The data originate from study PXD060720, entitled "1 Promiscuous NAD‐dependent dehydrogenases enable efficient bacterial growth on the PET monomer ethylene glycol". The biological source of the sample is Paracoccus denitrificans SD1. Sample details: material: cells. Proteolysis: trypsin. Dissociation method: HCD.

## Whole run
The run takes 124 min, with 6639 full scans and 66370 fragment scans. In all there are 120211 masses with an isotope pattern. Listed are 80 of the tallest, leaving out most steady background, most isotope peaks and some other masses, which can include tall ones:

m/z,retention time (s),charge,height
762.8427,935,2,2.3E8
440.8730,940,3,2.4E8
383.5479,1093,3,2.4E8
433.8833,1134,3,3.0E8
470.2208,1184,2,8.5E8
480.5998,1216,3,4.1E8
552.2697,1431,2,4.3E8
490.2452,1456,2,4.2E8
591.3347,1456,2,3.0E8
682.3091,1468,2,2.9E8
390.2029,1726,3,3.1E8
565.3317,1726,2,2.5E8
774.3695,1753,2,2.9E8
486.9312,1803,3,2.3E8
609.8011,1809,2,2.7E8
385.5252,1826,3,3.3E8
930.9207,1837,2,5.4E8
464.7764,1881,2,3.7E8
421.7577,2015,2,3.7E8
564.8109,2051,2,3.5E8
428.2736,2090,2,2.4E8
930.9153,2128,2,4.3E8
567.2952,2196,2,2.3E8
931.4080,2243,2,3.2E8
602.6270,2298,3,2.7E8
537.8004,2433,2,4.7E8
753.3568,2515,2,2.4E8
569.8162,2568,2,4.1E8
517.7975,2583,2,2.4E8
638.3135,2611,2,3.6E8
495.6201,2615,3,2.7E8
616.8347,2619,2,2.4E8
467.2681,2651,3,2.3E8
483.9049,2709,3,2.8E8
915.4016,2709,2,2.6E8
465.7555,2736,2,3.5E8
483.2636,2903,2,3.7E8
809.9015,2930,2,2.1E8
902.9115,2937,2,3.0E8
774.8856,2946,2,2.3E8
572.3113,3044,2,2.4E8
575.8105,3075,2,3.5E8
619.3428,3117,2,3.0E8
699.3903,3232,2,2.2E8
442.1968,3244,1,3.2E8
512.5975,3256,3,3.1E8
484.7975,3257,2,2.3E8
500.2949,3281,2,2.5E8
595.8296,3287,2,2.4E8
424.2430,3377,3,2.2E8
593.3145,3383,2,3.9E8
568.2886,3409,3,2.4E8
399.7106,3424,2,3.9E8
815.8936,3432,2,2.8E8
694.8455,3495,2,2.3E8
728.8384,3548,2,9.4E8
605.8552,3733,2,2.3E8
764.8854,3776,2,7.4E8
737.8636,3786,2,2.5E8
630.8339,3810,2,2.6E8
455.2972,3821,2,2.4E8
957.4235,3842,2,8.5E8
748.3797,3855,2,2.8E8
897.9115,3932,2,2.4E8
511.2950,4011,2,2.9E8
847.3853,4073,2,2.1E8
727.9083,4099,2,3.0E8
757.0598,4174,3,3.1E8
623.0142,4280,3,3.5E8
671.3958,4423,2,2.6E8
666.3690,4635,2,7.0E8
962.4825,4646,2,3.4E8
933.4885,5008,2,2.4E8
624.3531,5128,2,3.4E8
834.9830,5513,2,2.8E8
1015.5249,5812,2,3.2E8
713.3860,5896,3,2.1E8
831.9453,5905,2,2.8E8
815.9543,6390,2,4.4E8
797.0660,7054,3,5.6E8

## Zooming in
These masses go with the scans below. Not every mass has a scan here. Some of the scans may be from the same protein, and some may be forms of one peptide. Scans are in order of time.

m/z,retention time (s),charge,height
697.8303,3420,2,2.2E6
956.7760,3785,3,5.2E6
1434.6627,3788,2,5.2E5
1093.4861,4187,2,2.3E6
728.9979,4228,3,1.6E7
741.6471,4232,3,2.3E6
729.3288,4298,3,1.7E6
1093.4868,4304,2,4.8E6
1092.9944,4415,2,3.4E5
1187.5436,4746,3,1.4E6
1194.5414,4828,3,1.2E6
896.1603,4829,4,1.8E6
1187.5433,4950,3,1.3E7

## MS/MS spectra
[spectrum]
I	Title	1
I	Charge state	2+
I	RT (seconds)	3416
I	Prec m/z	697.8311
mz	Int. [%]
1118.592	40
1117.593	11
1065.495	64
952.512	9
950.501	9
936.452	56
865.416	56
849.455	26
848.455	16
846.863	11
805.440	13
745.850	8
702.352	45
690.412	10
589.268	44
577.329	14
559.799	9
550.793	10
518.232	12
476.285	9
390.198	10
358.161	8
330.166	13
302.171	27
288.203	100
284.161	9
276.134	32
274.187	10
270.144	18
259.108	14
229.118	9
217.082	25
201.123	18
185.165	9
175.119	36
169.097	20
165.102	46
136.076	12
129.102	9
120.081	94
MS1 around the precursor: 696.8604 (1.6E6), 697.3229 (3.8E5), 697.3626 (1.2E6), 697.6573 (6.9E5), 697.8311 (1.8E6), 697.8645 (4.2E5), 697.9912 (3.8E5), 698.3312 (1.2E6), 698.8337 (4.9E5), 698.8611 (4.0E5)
Top hit: TN[Deamidated]LEAYIANNDR (confidence 98%)
From: Outer membrane porin (Pden_2763, A1B5Q3)
Marked peaks: 136.076 Imm-Y; 175.119 y1; 217.082 b2; 302.171 a3; 330.166 b3; 358.161 internal-N[Deamidated]LE; 518.232 y4; 589.268 y5; 702.352 y6; 865.416 y7; 936.452 y8; 1065.495 y9

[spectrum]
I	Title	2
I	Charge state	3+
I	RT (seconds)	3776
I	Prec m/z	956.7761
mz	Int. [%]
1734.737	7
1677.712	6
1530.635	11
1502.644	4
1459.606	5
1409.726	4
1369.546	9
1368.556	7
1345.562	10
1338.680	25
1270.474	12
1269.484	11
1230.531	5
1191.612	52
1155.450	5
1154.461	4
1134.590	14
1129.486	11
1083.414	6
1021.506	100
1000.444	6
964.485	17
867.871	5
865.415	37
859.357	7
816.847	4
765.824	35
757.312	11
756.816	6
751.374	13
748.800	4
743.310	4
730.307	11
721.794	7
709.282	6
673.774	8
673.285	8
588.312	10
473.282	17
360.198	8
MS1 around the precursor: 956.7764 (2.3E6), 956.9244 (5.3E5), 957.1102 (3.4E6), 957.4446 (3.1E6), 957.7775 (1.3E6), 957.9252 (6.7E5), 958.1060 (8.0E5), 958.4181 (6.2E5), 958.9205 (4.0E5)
Top hit: IANNDRDSNETDNAFGIGVNYDLGGAR (confidence 99%)
From: Outer membrane porin (Pden_2763, A1B5Q3)
Marked peaks: 360.198 y4; 473.282 y5; 588.312 y6; 673.285 b12++; 721.794 b13-NH3++; 730.307 b13++; 751.374 y7; 756.816 b14-H2O++; 757.312 b14-NH3++; 765.824 b14++; 859.357 b16-NH3++; 865.415 y8; 867.871 b16++; 964.485 y9; 1000.444 b9; 1021.506 y10; 1129.486 b10; 1134.590 y11; 1191.612 y12; 1230.531 b11; 1338.680 y13; 1345.562 b12; 1409.726 y14; 1459.606 b13; 1502.644 a14; 1530.635 b14; 1677.712 b15; 1734.737 b16

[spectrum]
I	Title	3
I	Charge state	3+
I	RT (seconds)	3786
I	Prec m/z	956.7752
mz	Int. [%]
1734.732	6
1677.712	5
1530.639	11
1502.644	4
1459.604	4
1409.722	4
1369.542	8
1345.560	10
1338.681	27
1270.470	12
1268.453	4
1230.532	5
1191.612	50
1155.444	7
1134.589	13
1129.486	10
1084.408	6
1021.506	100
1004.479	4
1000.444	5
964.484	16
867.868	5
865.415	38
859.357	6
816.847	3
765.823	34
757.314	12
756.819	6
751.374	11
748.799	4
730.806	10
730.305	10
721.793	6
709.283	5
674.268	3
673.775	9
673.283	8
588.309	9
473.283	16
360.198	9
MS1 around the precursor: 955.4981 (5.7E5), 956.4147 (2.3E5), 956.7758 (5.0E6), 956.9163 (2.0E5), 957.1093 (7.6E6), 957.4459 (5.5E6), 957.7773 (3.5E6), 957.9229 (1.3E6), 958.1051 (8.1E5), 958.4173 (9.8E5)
Same precursor as scan 2 and at about the same time. Recurring here: that scan's y7, y8, y9, y10, y11, y12, y13 and y14.
Top hit: IANNDRDSNETDNAFGIGVNYDLGGAR (confidence 99%)
From: Outer membrane porin (Pden_2763, A1B5Q3)
Marked peaks: 360.198 y4; 473.283 y5; 588.309 y6; 673.283 b12++; 721.793 b13-NH3++; 730.305 b13++; 730.806 b13++ isotope; 751.374 y7; 756.819 b14-H2O++; 757.314 b14-NH3++; 765.823 b14++; 859.357 b16-NH3++; 865.415 y8; 867.868 b16++; 964.484 y9; 1000.444 b9; 1004.479 y10-NH3; 1021.506 y10; 1129.486 b10; 1134.589 y11; 1191.612 y12; 1230.532 b11; 1338.681 y13; 1345.560 b12; 1409.722 y14; 1459.604 b13; 1502.644 a14; 1530.639 b14; 1677.712 b15; 1734.732 b16

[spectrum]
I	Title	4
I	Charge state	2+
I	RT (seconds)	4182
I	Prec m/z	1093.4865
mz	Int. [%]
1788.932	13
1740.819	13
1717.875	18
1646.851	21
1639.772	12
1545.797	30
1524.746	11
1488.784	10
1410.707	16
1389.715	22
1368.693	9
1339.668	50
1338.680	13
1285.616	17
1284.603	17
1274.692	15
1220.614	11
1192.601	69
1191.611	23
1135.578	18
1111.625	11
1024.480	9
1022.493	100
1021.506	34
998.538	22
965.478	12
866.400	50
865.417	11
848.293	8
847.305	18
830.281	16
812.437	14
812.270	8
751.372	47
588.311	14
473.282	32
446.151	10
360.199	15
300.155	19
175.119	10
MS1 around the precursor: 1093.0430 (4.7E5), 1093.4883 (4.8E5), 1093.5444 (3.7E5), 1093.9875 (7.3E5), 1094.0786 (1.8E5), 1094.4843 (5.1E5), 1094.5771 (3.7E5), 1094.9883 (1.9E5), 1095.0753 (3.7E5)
Against scan 3, this peptide measures about 682.35 Da lighter. Recurring here: scan 3's y4, y5, y6 and y7.
Top hit: DSNETDNAFGIGVN[Deamidated]YDLGGAR (confidence 99%)
From: Outer membrane porin (Pden_2763, A1B5Q3)
Marked peaks: 175.119 y1; 360.199 y4; 446.151 b4; 473.282 y5; 588.311 y6; 751.372 y7; 830.281 b8-NH3; 847.305 b8; 866.400 y8; 965.478 y9; 1022.493 y10; 1135.578 y11; 1192.601 y12; 1339.668 y13; 1410.707 y14; 1524.746 y15; 1639.772 y16; 1740.819 y17

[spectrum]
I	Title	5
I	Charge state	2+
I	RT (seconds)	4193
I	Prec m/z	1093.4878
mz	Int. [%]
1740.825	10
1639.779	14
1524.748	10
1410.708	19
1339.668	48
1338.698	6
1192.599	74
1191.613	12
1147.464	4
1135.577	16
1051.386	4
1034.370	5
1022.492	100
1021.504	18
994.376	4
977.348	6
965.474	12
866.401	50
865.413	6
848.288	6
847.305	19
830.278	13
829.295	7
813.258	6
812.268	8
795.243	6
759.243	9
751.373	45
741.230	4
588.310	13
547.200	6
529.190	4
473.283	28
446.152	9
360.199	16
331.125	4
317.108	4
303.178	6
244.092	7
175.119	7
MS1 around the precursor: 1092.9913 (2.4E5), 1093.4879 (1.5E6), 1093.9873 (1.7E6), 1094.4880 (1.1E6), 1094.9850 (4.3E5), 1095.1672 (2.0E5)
The same precursor as scan 4 and at about the same time. Recurring here: scan 4's y10, y11, y12, y13, y14, y15, y16 and y17.
Top hit: DSNETDNAFGIGVN[Deamidated]YDLGGAR (confidence 99%)
From: Outer membrane porin (Pden_2763, A1B5Q3)
Marked peaks: 175.119 y1; 244.092 internal-NE; 303.178 y3; 317.108 b3; 331.125 internal-SNE; 360.199 y4; 446.152 b4; 473.283 y5; 529.190 b5-H2O; 547.200 b5; 588.310 y6; 751.373 y7; 759.243 b7-NH3; 829.295 b8-H2O; 830.278 b8-NH3; 847.305 b8; 866.401 y8; 965.474 y9; 977.348 b9-NH3; 994.376 b9; 1022.492 y10; 1034.370 b10-NH3; 1135.577 y11; 1147.464 b11-NH3; 1192.599 y12; 1339.668 y13; 1410.708 y14; 1524.748 y15; 1639.779 y16; 1740.825 y17

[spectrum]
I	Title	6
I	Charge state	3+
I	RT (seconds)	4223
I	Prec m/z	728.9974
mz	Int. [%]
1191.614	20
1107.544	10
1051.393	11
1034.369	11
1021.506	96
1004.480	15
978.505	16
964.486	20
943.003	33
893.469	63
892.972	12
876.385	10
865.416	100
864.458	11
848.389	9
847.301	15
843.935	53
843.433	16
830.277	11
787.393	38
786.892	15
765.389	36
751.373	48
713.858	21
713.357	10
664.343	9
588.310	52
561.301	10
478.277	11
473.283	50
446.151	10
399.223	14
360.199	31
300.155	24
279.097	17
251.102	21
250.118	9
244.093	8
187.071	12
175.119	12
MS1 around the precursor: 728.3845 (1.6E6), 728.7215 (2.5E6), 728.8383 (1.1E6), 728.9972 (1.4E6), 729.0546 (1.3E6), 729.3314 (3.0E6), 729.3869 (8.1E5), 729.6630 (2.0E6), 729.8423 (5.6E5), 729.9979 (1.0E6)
Relative to scan 4, this peptide measures about 0.99 Da lighter. Recurring here: scan 4's b4, b8, y1, y4, y5, y6 and y7. Moved by the same mass: that scan's y8 to 865.416, y9 to 964.486, y10 to 1021.506, y12 to 1191.614.
Top hit: DSNETDNAFGIGVNYDLGGAR (confidence 99%)
From: Outer membrane porin (Pden_2763, A1B5Q3)
Marked peaks: 175.119 y1; 244.093 internal-NE; 360.199 y4; 446.151 b4; 473.283 y5; 588.310 y6; 751.373 y7; 830.277 b8-NH3; 847.301 b8; 848.389 y8-NH3; 865.416 y8; 964.486 y9; 1004.480 y10-NH3; 1021.506 y10; 1034.369 b10-NH3; 1051.393 b10; 1191.614 y12
Likely also present: DYAENVTADFGVR (2+), giving 279.097 b2; 478.277 y4; 664.343 y6; 765.389 y7; 864.458 y8; 978.505 y9; 1107.544 y10

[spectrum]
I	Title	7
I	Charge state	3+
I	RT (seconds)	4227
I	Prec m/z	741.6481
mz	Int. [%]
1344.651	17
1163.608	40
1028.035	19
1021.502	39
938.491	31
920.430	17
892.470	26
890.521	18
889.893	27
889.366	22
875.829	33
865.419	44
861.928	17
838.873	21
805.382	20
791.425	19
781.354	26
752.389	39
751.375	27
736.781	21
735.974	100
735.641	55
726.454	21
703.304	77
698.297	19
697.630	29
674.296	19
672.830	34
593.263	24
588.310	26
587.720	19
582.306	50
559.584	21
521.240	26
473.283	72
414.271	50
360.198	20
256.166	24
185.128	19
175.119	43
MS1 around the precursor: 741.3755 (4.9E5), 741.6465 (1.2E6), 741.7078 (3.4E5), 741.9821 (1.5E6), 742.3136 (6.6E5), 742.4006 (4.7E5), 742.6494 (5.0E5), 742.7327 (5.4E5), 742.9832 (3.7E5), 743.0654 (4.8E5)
Top hit: DSNETDNAFGIGVNYDLGGAR plus a potassium ion in place of a proton (+37.956 Da), site not determined (confidence 40%); anything else (confidence 60%)
From: Outer membrane porin (Pden_2763, A1B5Q3), if the peptide is right
Marked peaks: 175.119 y1; 360.198 y4; 473.283 y5; 588.310 y6; 674.296 y19+++; 703.304 y20+++; 735.641 parent-H2O+++; 735.974 parent-NH3+++; 751.375 y7; 838.873 y16++; 865.419 y8; 1021.502 y10

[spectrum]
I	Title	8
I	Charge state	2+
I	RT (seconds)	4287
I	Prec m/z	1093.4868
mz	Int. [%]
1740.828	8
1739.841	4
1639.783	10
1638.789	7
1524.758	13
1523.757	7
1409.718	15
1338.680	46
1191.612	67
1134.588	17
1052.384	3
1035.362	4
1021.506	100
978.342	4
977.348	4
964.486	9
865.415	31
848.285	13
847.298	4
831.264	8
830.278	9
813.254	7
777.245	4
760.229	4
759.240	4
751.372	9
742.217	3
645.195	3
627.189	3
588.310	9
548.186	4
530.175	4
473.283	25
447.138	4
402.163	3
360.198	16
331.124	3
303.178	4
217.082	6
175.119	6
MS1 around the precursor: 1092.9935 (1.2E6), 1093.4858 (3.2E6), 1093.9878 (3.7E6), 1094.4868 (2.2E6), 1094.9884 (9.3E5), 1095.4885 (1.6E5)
The same precursor as scan 4, but 2 min later. A modification may sit on another residue here, which would move the fragments between the two sites. Recurring here: that scan's y1, y4, y5, y6 and y7.
Top hit: DSN[Deamidated]ETDNAFGIGVNYDLGGAR (confidence 90%)
From: Outer membrane porin (Pden_2763, A1B5Q3)
Marked peaks: 175.119 y1; 217.082 internal-TD; 303.178 y3; 331.124 internal-TDN; 360.198 y4; 402.163 internal-TDNA; 447.138 b4; 473.283 y5; 530.175 b5-H2O; 548.186 b5; 588.310 y6; 645.195 b6-H2O; 751.372 y7; 759.240 b7-H2O; 760.229 b7-NH3; 777.245 b7; 830.278 b8-H2O; 831.264 b8-NH3; 848.285 b8; 865.415 y8; 964.486 y9; 977.348 b9-H2O; 978.342 b9-H2O isotope; 1021.506 y10; 1035.362 b10-NH3; 1052.384 b10; 1134.588 y11; 1191.612 y12; 1338.680 y13; 1409.718 y14; 1523.757 y15; 1524.758 y15 isotope; 1638.789 y16; 1639.783 y16 isotope; 1739.841 y17

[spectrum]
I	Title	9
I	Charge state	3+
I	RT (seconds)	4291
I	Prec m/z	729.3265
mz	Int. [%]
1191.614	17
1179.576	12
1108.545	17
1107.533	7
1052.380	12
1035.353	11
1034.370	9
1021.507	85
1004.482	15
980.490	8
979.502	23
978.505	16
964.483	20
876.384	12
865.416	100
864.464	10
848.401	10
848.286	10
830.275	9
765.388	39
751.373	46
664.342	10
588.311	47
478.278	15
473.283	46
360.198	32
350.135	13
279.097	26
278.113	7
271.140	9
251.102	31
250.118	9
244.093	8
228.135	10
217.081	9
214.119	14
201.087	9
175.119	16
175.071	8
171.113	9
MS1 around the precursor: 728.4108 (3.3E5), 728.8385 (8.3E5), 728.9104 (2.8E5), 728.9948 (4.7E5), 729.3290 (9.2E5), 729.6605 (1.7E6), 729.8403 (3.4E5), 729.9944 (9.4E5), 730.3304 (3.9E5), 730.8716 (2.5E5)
Same neutral mass as scan 4, in a different charge state, but 2 min later. A modification may sit on another residue here, which would move the fragments between the two sites. Shared peaks include that scan's y1, y4, y5, y6 and y7.
Top hit: DSNETDN[Deamidated]AFGIGVNYDLGGAR (confidence 55%); DSN[Deamidated]ETDNAFGIGVNYDLGGAR (confidence 40%)
The fragments leave the site open.
From: Outer membrane porin (Pden_2763, A1B5Q3)
Marked peaks, taking the likeliest candidate: 171.113 internal-GI; 175.071 a2; 175.119 y1; 214.119 internal-VN; 217.081 internal-TD; 228.135 internal-GIG; 244.093 internal-NE; 250.118 internal-NY-CO; 251.102 internal-YD-CO; 271.140 internal-GVN; 278.113 internal-NY; 279.097 internal-YD; 360.198 y4; 473.283 y5; 588.311 y6; 751.373 y7; 830.275 b8-H2O; 848.286 b8; 865.416 y8; 964.483 y9; 1004.482 y10-NH3; 1021.507 y10; 1034.370 b10-H2O; 1035.353 b10-NH3; 1052.380 b10; 1191.614 y12

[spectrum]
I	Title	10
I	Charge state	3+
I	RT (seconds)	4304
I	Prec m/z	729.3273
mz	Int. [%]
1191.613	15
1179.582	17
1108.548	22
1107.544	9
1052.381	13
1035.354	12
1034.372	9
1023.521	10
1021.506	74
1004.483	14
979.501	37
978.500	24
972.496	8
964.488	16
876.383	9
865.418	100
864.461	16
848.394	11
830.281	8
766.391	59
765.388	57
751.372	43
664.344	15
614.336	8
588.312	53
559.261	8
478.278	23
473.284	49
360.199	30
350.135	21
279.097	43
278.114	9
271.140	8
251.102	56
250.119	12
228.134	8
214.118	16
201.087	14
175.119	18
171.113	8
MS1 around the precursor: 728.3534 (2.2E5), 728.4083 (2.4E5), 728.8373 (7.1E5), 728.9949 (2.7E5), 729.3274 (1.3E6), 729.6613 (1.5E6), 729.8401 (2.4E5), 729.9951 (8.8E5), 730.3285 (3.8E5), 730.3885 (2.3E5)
The same neutral mass as scan 5, at another charge, but 2 min later. A modification may sit on another residue here, which would move the fragments between the two sites. Recurring here: scan 5's y1, y4, y5, y6 and y7.
Top hit: DSNETDN[Deamidated]AFGIGVNYDLGGAR (confidence 55%); DSN[Deamidated]ETDNAFGIGVNYDLGGAR (confidence 35%)
The fragments leave the site open.
From: Outer membrane porin (Pden_2763, A1B5Q3)
Marked peaks, taking the likeliest candidate: 171.113 internal-GI; 175.119 y1; 214.118 internal-VN; 228.134 internal-GIG; 250.119 internal-NY-CO; 251.102 internal-YD-CO; 271.140 internal-GVN; 278.114 internal-NY; 279.097 internal-YD; 360.199 y4; 473.284 y5; 588.312 y6; 751.372 y7; 830.281 b8-H2O; 848.394 y8-NH3; 865.418 y8; 964.488 y9; 1004.483 y10-NH3; 1021.506 y10; 1034.372 b10-H2O; 1035.354 b10-NH3; 1052.381 b10; 1191.613 y12

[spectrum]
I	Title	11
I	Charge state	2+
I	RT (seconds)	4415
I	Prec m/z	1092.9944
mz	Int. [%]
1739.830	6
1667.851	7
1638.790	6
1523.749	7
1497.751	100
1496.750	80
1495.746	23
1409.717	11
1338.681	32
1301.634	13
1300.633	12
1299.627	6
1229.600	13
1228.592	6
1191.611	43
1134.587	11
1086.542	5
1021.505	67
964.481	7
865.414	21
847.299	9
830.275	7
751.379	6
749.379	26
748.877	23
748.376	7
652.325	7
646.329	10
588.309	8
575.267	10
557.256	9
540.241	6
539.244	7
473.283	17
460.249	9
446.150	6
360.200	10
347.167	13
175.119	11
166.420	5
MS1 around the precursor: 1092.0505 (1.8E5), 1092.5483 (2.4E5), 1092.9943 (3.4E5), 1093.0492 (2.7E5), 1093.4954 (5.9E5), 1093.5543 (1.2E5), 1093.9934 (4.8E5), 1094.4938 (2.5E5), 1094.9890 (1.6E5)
The same neutral mass as scan 6, in a different charge state, but 3 min later. Recurring here: scan 6's y4, y5, y6, y7, y8, y9, y10 and y12.
Top hit: DSNETDNAFGIGVNYDLGGAR (confidence 99%)
From: Outer membrane porin (Pden_2763, A1B5Q3)
Marked peaks: 175.119 y1; 360.200 y4; 446.150 b4; 473.283 y5; 588.309 y6; 751.379 y7; 830.275 b8-NH3; 847.299 b8; 865.414 y8; 964.481 y9; 1021.505 y10; 1134.587 y11; 1191.611 y12; 1338.681 y13; 1409.717 y14; 1523.749 y15; 1638.790 y16; 1739.830 y17
Likely also present: IDSTTGLPVAGSGHMIWIGDR (2+), giving 347.167 y3; 460.249 y4; 575.267 b6; 646.329 y5; 1228.592 y11; 1299.627 y12; 1495.746 y14

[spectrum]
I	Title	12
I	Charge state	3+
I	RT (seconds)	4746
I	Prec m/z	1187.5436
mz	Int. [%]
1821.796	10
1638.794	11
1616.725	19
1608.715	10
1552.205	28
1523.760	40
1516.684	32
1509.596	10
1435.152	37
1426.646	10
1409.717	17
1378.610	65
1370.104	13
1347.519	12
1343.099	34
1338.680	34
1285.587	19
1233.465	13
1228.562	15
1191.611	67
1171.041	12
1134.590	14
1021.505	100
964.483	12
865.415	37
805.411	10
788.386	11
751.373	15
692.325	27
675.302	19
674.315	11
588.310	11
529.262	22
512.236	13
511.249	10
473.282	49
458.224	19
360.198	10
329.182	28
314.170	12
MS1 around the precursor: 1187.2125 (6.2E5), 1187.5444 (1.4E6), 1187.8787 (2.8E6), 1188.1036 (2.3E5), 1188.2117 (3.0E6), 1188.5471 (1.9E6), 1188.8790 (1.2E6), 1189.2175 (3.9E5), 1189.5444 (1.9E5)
Against scan 5, this peptide measures about 1374.65 Da heavier. Recurring here: that scan's y4, y5, y6 and y7.
Top hit: TNLEAYIAN[Deamidated]NDRDSNETDNAFGIGVNYDLGGAR (confidence 75%); TNLEAYIANN[Deamidated]DRDSNETDNAFGIGVNYDLGGAR (confidence 20%)
The fragments leave the site open.
From: Outer membrane porin (Pden_2763, A1B5Q3)
Marked peaks, taking the likeliest candidate: 314.170 internal-LEA; 329.182 b3; 360.198 y4; 458.224 b4; 473.282 y5; 512.236 b5-NH3; 529.262 b5; 588.310 y6; 674.315 b6-H2O; 675.302 b6-NH3; 692.325 b6; 751.373 y7; 788.386 b7-NH3; 805.411 b7; 865.415 y8; 964.483 y9; 1021.505 y10; 1134.590 y11; 1171.041 y22++; 1191.611 y12; 1228.562 y23++; 1285.587 y24++; 1338.680 y13; 1343.099 y25++; 1370.104 y26-NH3++; 1378.610 y26++; 1409.717 y14; 1426.646 y27-NH3++; 1435.152 y27++; 1516.684 y28++; 1523.760 y15; 1552.205 y29++; 1616.725 y30++; 1638.794 y16; 1821.796 b16

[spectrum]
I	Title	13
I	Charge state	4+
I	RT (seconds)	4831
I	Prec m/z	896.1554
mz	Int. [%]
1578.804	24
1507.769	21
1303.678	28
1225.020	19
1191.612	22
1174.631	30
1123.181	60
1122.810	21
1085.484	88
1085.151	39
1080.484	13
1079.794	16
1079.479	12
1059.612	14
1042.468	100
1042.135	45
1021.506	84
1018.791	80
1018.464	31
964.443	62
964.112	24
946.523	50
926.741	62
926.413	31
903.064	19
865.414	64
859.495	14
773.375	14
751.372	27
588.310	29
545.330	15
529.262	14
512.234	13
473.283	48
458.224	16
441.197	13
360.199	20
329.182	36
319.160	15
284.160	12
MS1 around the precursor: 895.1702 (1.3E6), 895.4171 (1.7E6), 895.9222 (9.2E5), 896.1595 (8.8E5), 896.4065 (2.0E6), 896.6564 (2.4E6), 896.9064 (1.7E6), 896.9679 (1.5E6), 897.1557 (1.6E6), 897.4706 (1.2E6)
Top hit: TNLEAYIANNDRDSNETDNAFGIGVNYDLGGAR and a sodium ion in place of a proton (+21.982 Da), position not fixed by the fragments (confidence 40%); anything else (confidence 60%)
From: Outer membrane porin (Pden_2763, A1B5Q3), if the peptide is right
Marked peaks: 329.182 b3; 360.199 y4; 441.197 b4-NH3; 458.224 b4; 473.283 y5; 512.234 b5-NH3; 529.262 b5; 588.310 y6; 751.372 y7; 865.414 y8; 926.413 y26+++; 926.741 y26+++ isotope; 964.112 y27+++; 964.443 y27+++ isotope; 1018.464 y28+++; 1018.791 y28+++ isotope; 1021.506 y10; 1042.135 y29+++; 1042.468 y29+++ isotope; 1085.151 y30+++; 1085.484 y30+++ isotope; 1191.612 y12

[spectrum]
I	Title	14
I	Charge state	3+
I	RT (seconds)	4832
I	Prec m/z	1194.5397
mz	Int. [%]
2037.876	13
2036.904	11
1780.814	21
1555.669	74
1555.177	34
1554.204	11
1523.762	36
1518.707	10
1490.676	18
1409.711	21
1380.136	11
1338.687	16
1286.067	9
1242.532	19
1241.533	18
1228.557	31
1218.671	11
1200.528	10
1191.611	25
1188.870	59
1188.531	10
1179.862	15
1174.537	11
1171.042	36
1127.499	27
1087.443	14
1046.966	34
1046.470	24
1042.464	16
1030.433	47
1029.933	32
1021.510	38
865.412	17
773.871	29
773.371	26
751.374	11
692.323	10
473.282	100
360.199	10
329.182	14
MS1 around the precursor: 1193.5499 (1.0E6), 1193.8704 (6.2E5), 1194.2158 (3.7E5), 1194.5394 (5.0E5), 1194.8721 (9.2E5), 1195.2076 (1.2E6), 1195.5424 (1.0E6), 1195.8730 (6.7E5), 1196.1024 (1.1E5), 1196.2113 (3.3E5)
Top hit: TNLEAYIANNDRDSNETDNAFGIGVNYDLGGAR with a sodium ion in place of a proton (+21.982 Da); the site is not settled (confidence 40%); anything else (confidence 60%)
From: Outer membrane porin (Pden_2763, A1B5Q3), if the peptide is right
Marked peaks: 329.182 b3; 360.199 y4; 473.282 y5; 751.374 y7; 865.412 y8; 1021.510 y10; 1029.933 b18++; 1030.433 b18++ isotope; 1171.042 y22++; 1188.531 parent-H2O+++; 1188.870 parent-NH3+++; 1191.611 y12; 1228.557 y23++; 1241.533 b11; 1242.532 b11 isotope; 1338.687 y13; 1409.711 y14; 1523.762 y15; 1555.177 b28++; 1555.669 b28++ isotope

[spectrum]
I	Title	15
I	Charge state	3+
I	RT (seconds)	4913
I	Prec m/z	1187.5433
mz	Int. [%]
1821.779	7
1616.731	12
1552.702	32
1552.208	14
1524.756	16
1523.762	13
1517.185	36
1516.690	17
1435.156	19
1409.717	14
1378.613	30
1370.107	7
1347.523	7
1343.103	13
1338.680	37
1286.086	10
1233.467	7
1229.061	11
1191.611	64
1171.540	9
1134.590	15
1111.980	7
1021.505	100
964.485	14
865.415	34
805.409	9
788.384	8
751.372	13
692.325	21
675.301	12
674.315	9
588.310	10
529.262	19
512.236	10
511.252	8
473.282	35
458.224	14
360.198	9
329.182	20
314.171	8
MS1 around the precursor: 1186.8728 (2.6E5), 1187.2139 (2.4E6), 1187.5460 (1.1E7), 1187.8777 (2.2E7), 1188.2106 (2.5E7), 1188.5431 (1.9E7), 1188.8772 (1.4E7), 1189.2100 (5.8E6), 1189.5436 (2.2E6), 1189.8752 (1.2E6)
Compared with scan 5, the neutral mass is about 1374.65 Da heavier. The peaks in common include that scan's y4, y5, y6 and y7.
Top hit: TNLEAYIANNDRDSN[Deamidated]ETDNAFGIGVNYDLGGAR (confidence 80%); anything else (confidence 20%)
From: Outer membrane porin (Pden_2763, A1B5Q3), if the peptide is right
Marked peaks: 314.171 internal-LEA; 329.182 b3; 360.198 y4; 458.224 b4; 473.282 y5; 511.252 y10++; 512.236 b5-NH3; 529.262 b5; 588.310 y6; 674.315 b6-H2O; 675.301 b6-NH3; 692.325 b6; 751.372 y7; 788.384 b7-NH3; 805.409 b7; 865.415 y8; 964.485 y9; 1021.505 y10; 1111.980 b20++; 1134.590 y11; 1171.540 y22++; 1191.611 y12; 1338.680 y13; 1343.103 y25++; 1370.107 y26-NH3++; 1378.613 y26++; 1409.717 y14; 1435.156 y27++; 1516.690 y28++; 1517.185 y28++ isotope; 1523.762 y15; 1524.756 y15 isotope; 1552.208 y29++; 1552.702 y29++ isotope; 1616.731 y30++; 1821.779 b16

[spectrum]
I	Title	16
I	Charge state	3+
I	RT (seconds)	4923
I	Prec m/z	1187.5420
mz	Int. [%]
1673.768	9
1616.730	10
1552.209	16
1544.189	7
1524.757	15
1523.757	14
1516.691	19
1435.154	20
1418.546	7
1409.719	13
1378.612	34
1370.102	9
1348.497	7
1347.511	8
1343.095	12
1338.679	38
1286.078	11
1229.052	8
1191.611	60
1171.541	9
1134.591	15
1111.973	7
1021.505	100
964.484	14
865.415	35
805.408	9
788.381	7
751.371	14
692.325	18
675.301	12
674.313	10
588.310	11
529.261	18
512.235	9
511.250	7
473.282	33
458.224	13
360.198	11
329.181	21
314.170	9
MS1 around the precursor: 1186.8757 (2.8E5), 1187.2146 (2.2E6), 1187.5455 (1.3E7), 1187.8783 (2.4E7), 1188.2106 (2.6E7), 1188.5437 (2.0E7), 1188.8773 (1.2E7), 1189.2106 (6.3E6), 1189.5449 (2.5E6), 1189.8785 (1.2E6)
Against scan 5, the neutral mass is about 1374.64 Da heavier. Shared peaks include scan 5's y4, y5, y6 and y7.
Top hit: TNLEAYIANNDRDSN[Deamidated]ETDNAFGIGVNYDLGGAR (confidence 75%); TNLEAYIANNDRDSNETDN[Deamidated]AFGIGVNYDLGGAR (confidence 15%); anything else (confidence 10%)
The fragments leave the site open.
From: Outer membrane porin (Pden_2763, A1B5Q3)
Marked peaks, taking the likeliest candidate: 314.170 internal-LEA; 329.181 b3; 360.198 y4; 458.224 b4; 473.282 y5; 512.235 b5-NH3; 529.261 b5; 588.310 y6; 674.313 b6-H2O; 675.301 b6-NH3; 692.325 b6; 751.371 y7; 788.381 b7-NH3; 805.408 b7; 865.415 y8; 964.484 y9; 1021.505 y10; 1111.973 b20++; 1134.591 y11; 1171.541 y22++; 1191.611 y12; 1229.052 y23++; 1286.078 y24++; 1338.679 y13; 1343.095 y25++; 1370.102 y26-NH3++; 1378.612 y26++; 1409.719 y14; 1435.154 y27++; 1516.691 y28++; 1523.757 y15; 1524.757 y15 isotope; 1552.209 y29++; 1616.730 y30++

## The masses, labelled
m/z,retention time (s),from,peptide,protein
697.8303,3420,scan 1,TN[Deamidated]LEAYIANNDR,Outer membrane porin (A1B5Q3)
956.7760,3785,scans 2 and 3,IANNDRDSNETDNAFGIGVNYDLGGAR,Outer membrane porin (A1B5Q3)
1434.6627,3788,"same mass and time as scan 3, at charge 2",IANNDRDSNETDNAFGIGVNYDLGGAR,Outer membrane porin (A1B5Q3)
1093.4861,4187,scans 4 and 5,DSNETDNAFGIGVN[Deamidated]YDLGGAR,Outer membrane porin (A1B5Q3)
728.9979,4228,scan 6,DSNETDNAFGIGVNYDLGGAR,Outer membrane porin (A1B5Q3)
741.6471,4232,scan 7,DSNETDNAFGIGVNYDLGGAR + a potassium ion in place of a proton (+37.956 Da) (site open) (only a guess),"Outer membrane porin (A1B5Q3), if the peptide is right"
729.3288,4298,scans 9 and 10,DSNETDN[Deamidated]AFGIGVNYDLGGAR (site uncertain),Outer membrane porin (A1B5Q3)
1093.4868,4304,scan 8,DSN[Deamidated]ETDNAFGIGVNYDLGGAR,Outer membrane porin (A1B5Q3)
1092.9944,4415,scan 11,DSNETDNAFGIGVNYDLGGAR,Outer membrane porin (A1B5Q3)
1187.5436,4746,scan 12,TNLEAYIAN[Deamidated]NDRDSNETDNAFGIGVNYDLGGAR (site uncertain),Outer membrane porin (A1B5Q3)
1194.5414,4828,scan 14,TNLEAYIANNDRDSNETDNAFGIGVNYDLGGAR with a sodium ion in place of a proton (+21.982 Da) (unlocalised) (only a guess),"Outer membrane porin (A1B5Q3), if the peptide is right"
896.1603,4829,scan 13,TNLEAYIANNDRDSNETDNAFGIGVNYDLGGAR with a sodium ion in place of a proton (+21.982 Da); the site is not settled (only a guess),"Outer membrane porin (A1B5Q3), if the peptide is right"
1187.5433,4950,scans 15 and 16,TNLEAYIANNDRDSN[Deamidated]ETDNAFGIGVNYDLGGAR (uncertain),"Outer membrane porin (A1B5Q3), if the peptide is right"

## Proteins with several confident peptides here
- Scans 1, 2, 3, 4, 5, 6, 8, 9, 10, 11, 12 and 16: 4 peptides of Outer membrane porin (Pden_2763, A1B5Q3). These scans cover residues 318-350 of its 373 residues. Scans 7, 13, 14 and 15 may belong here too.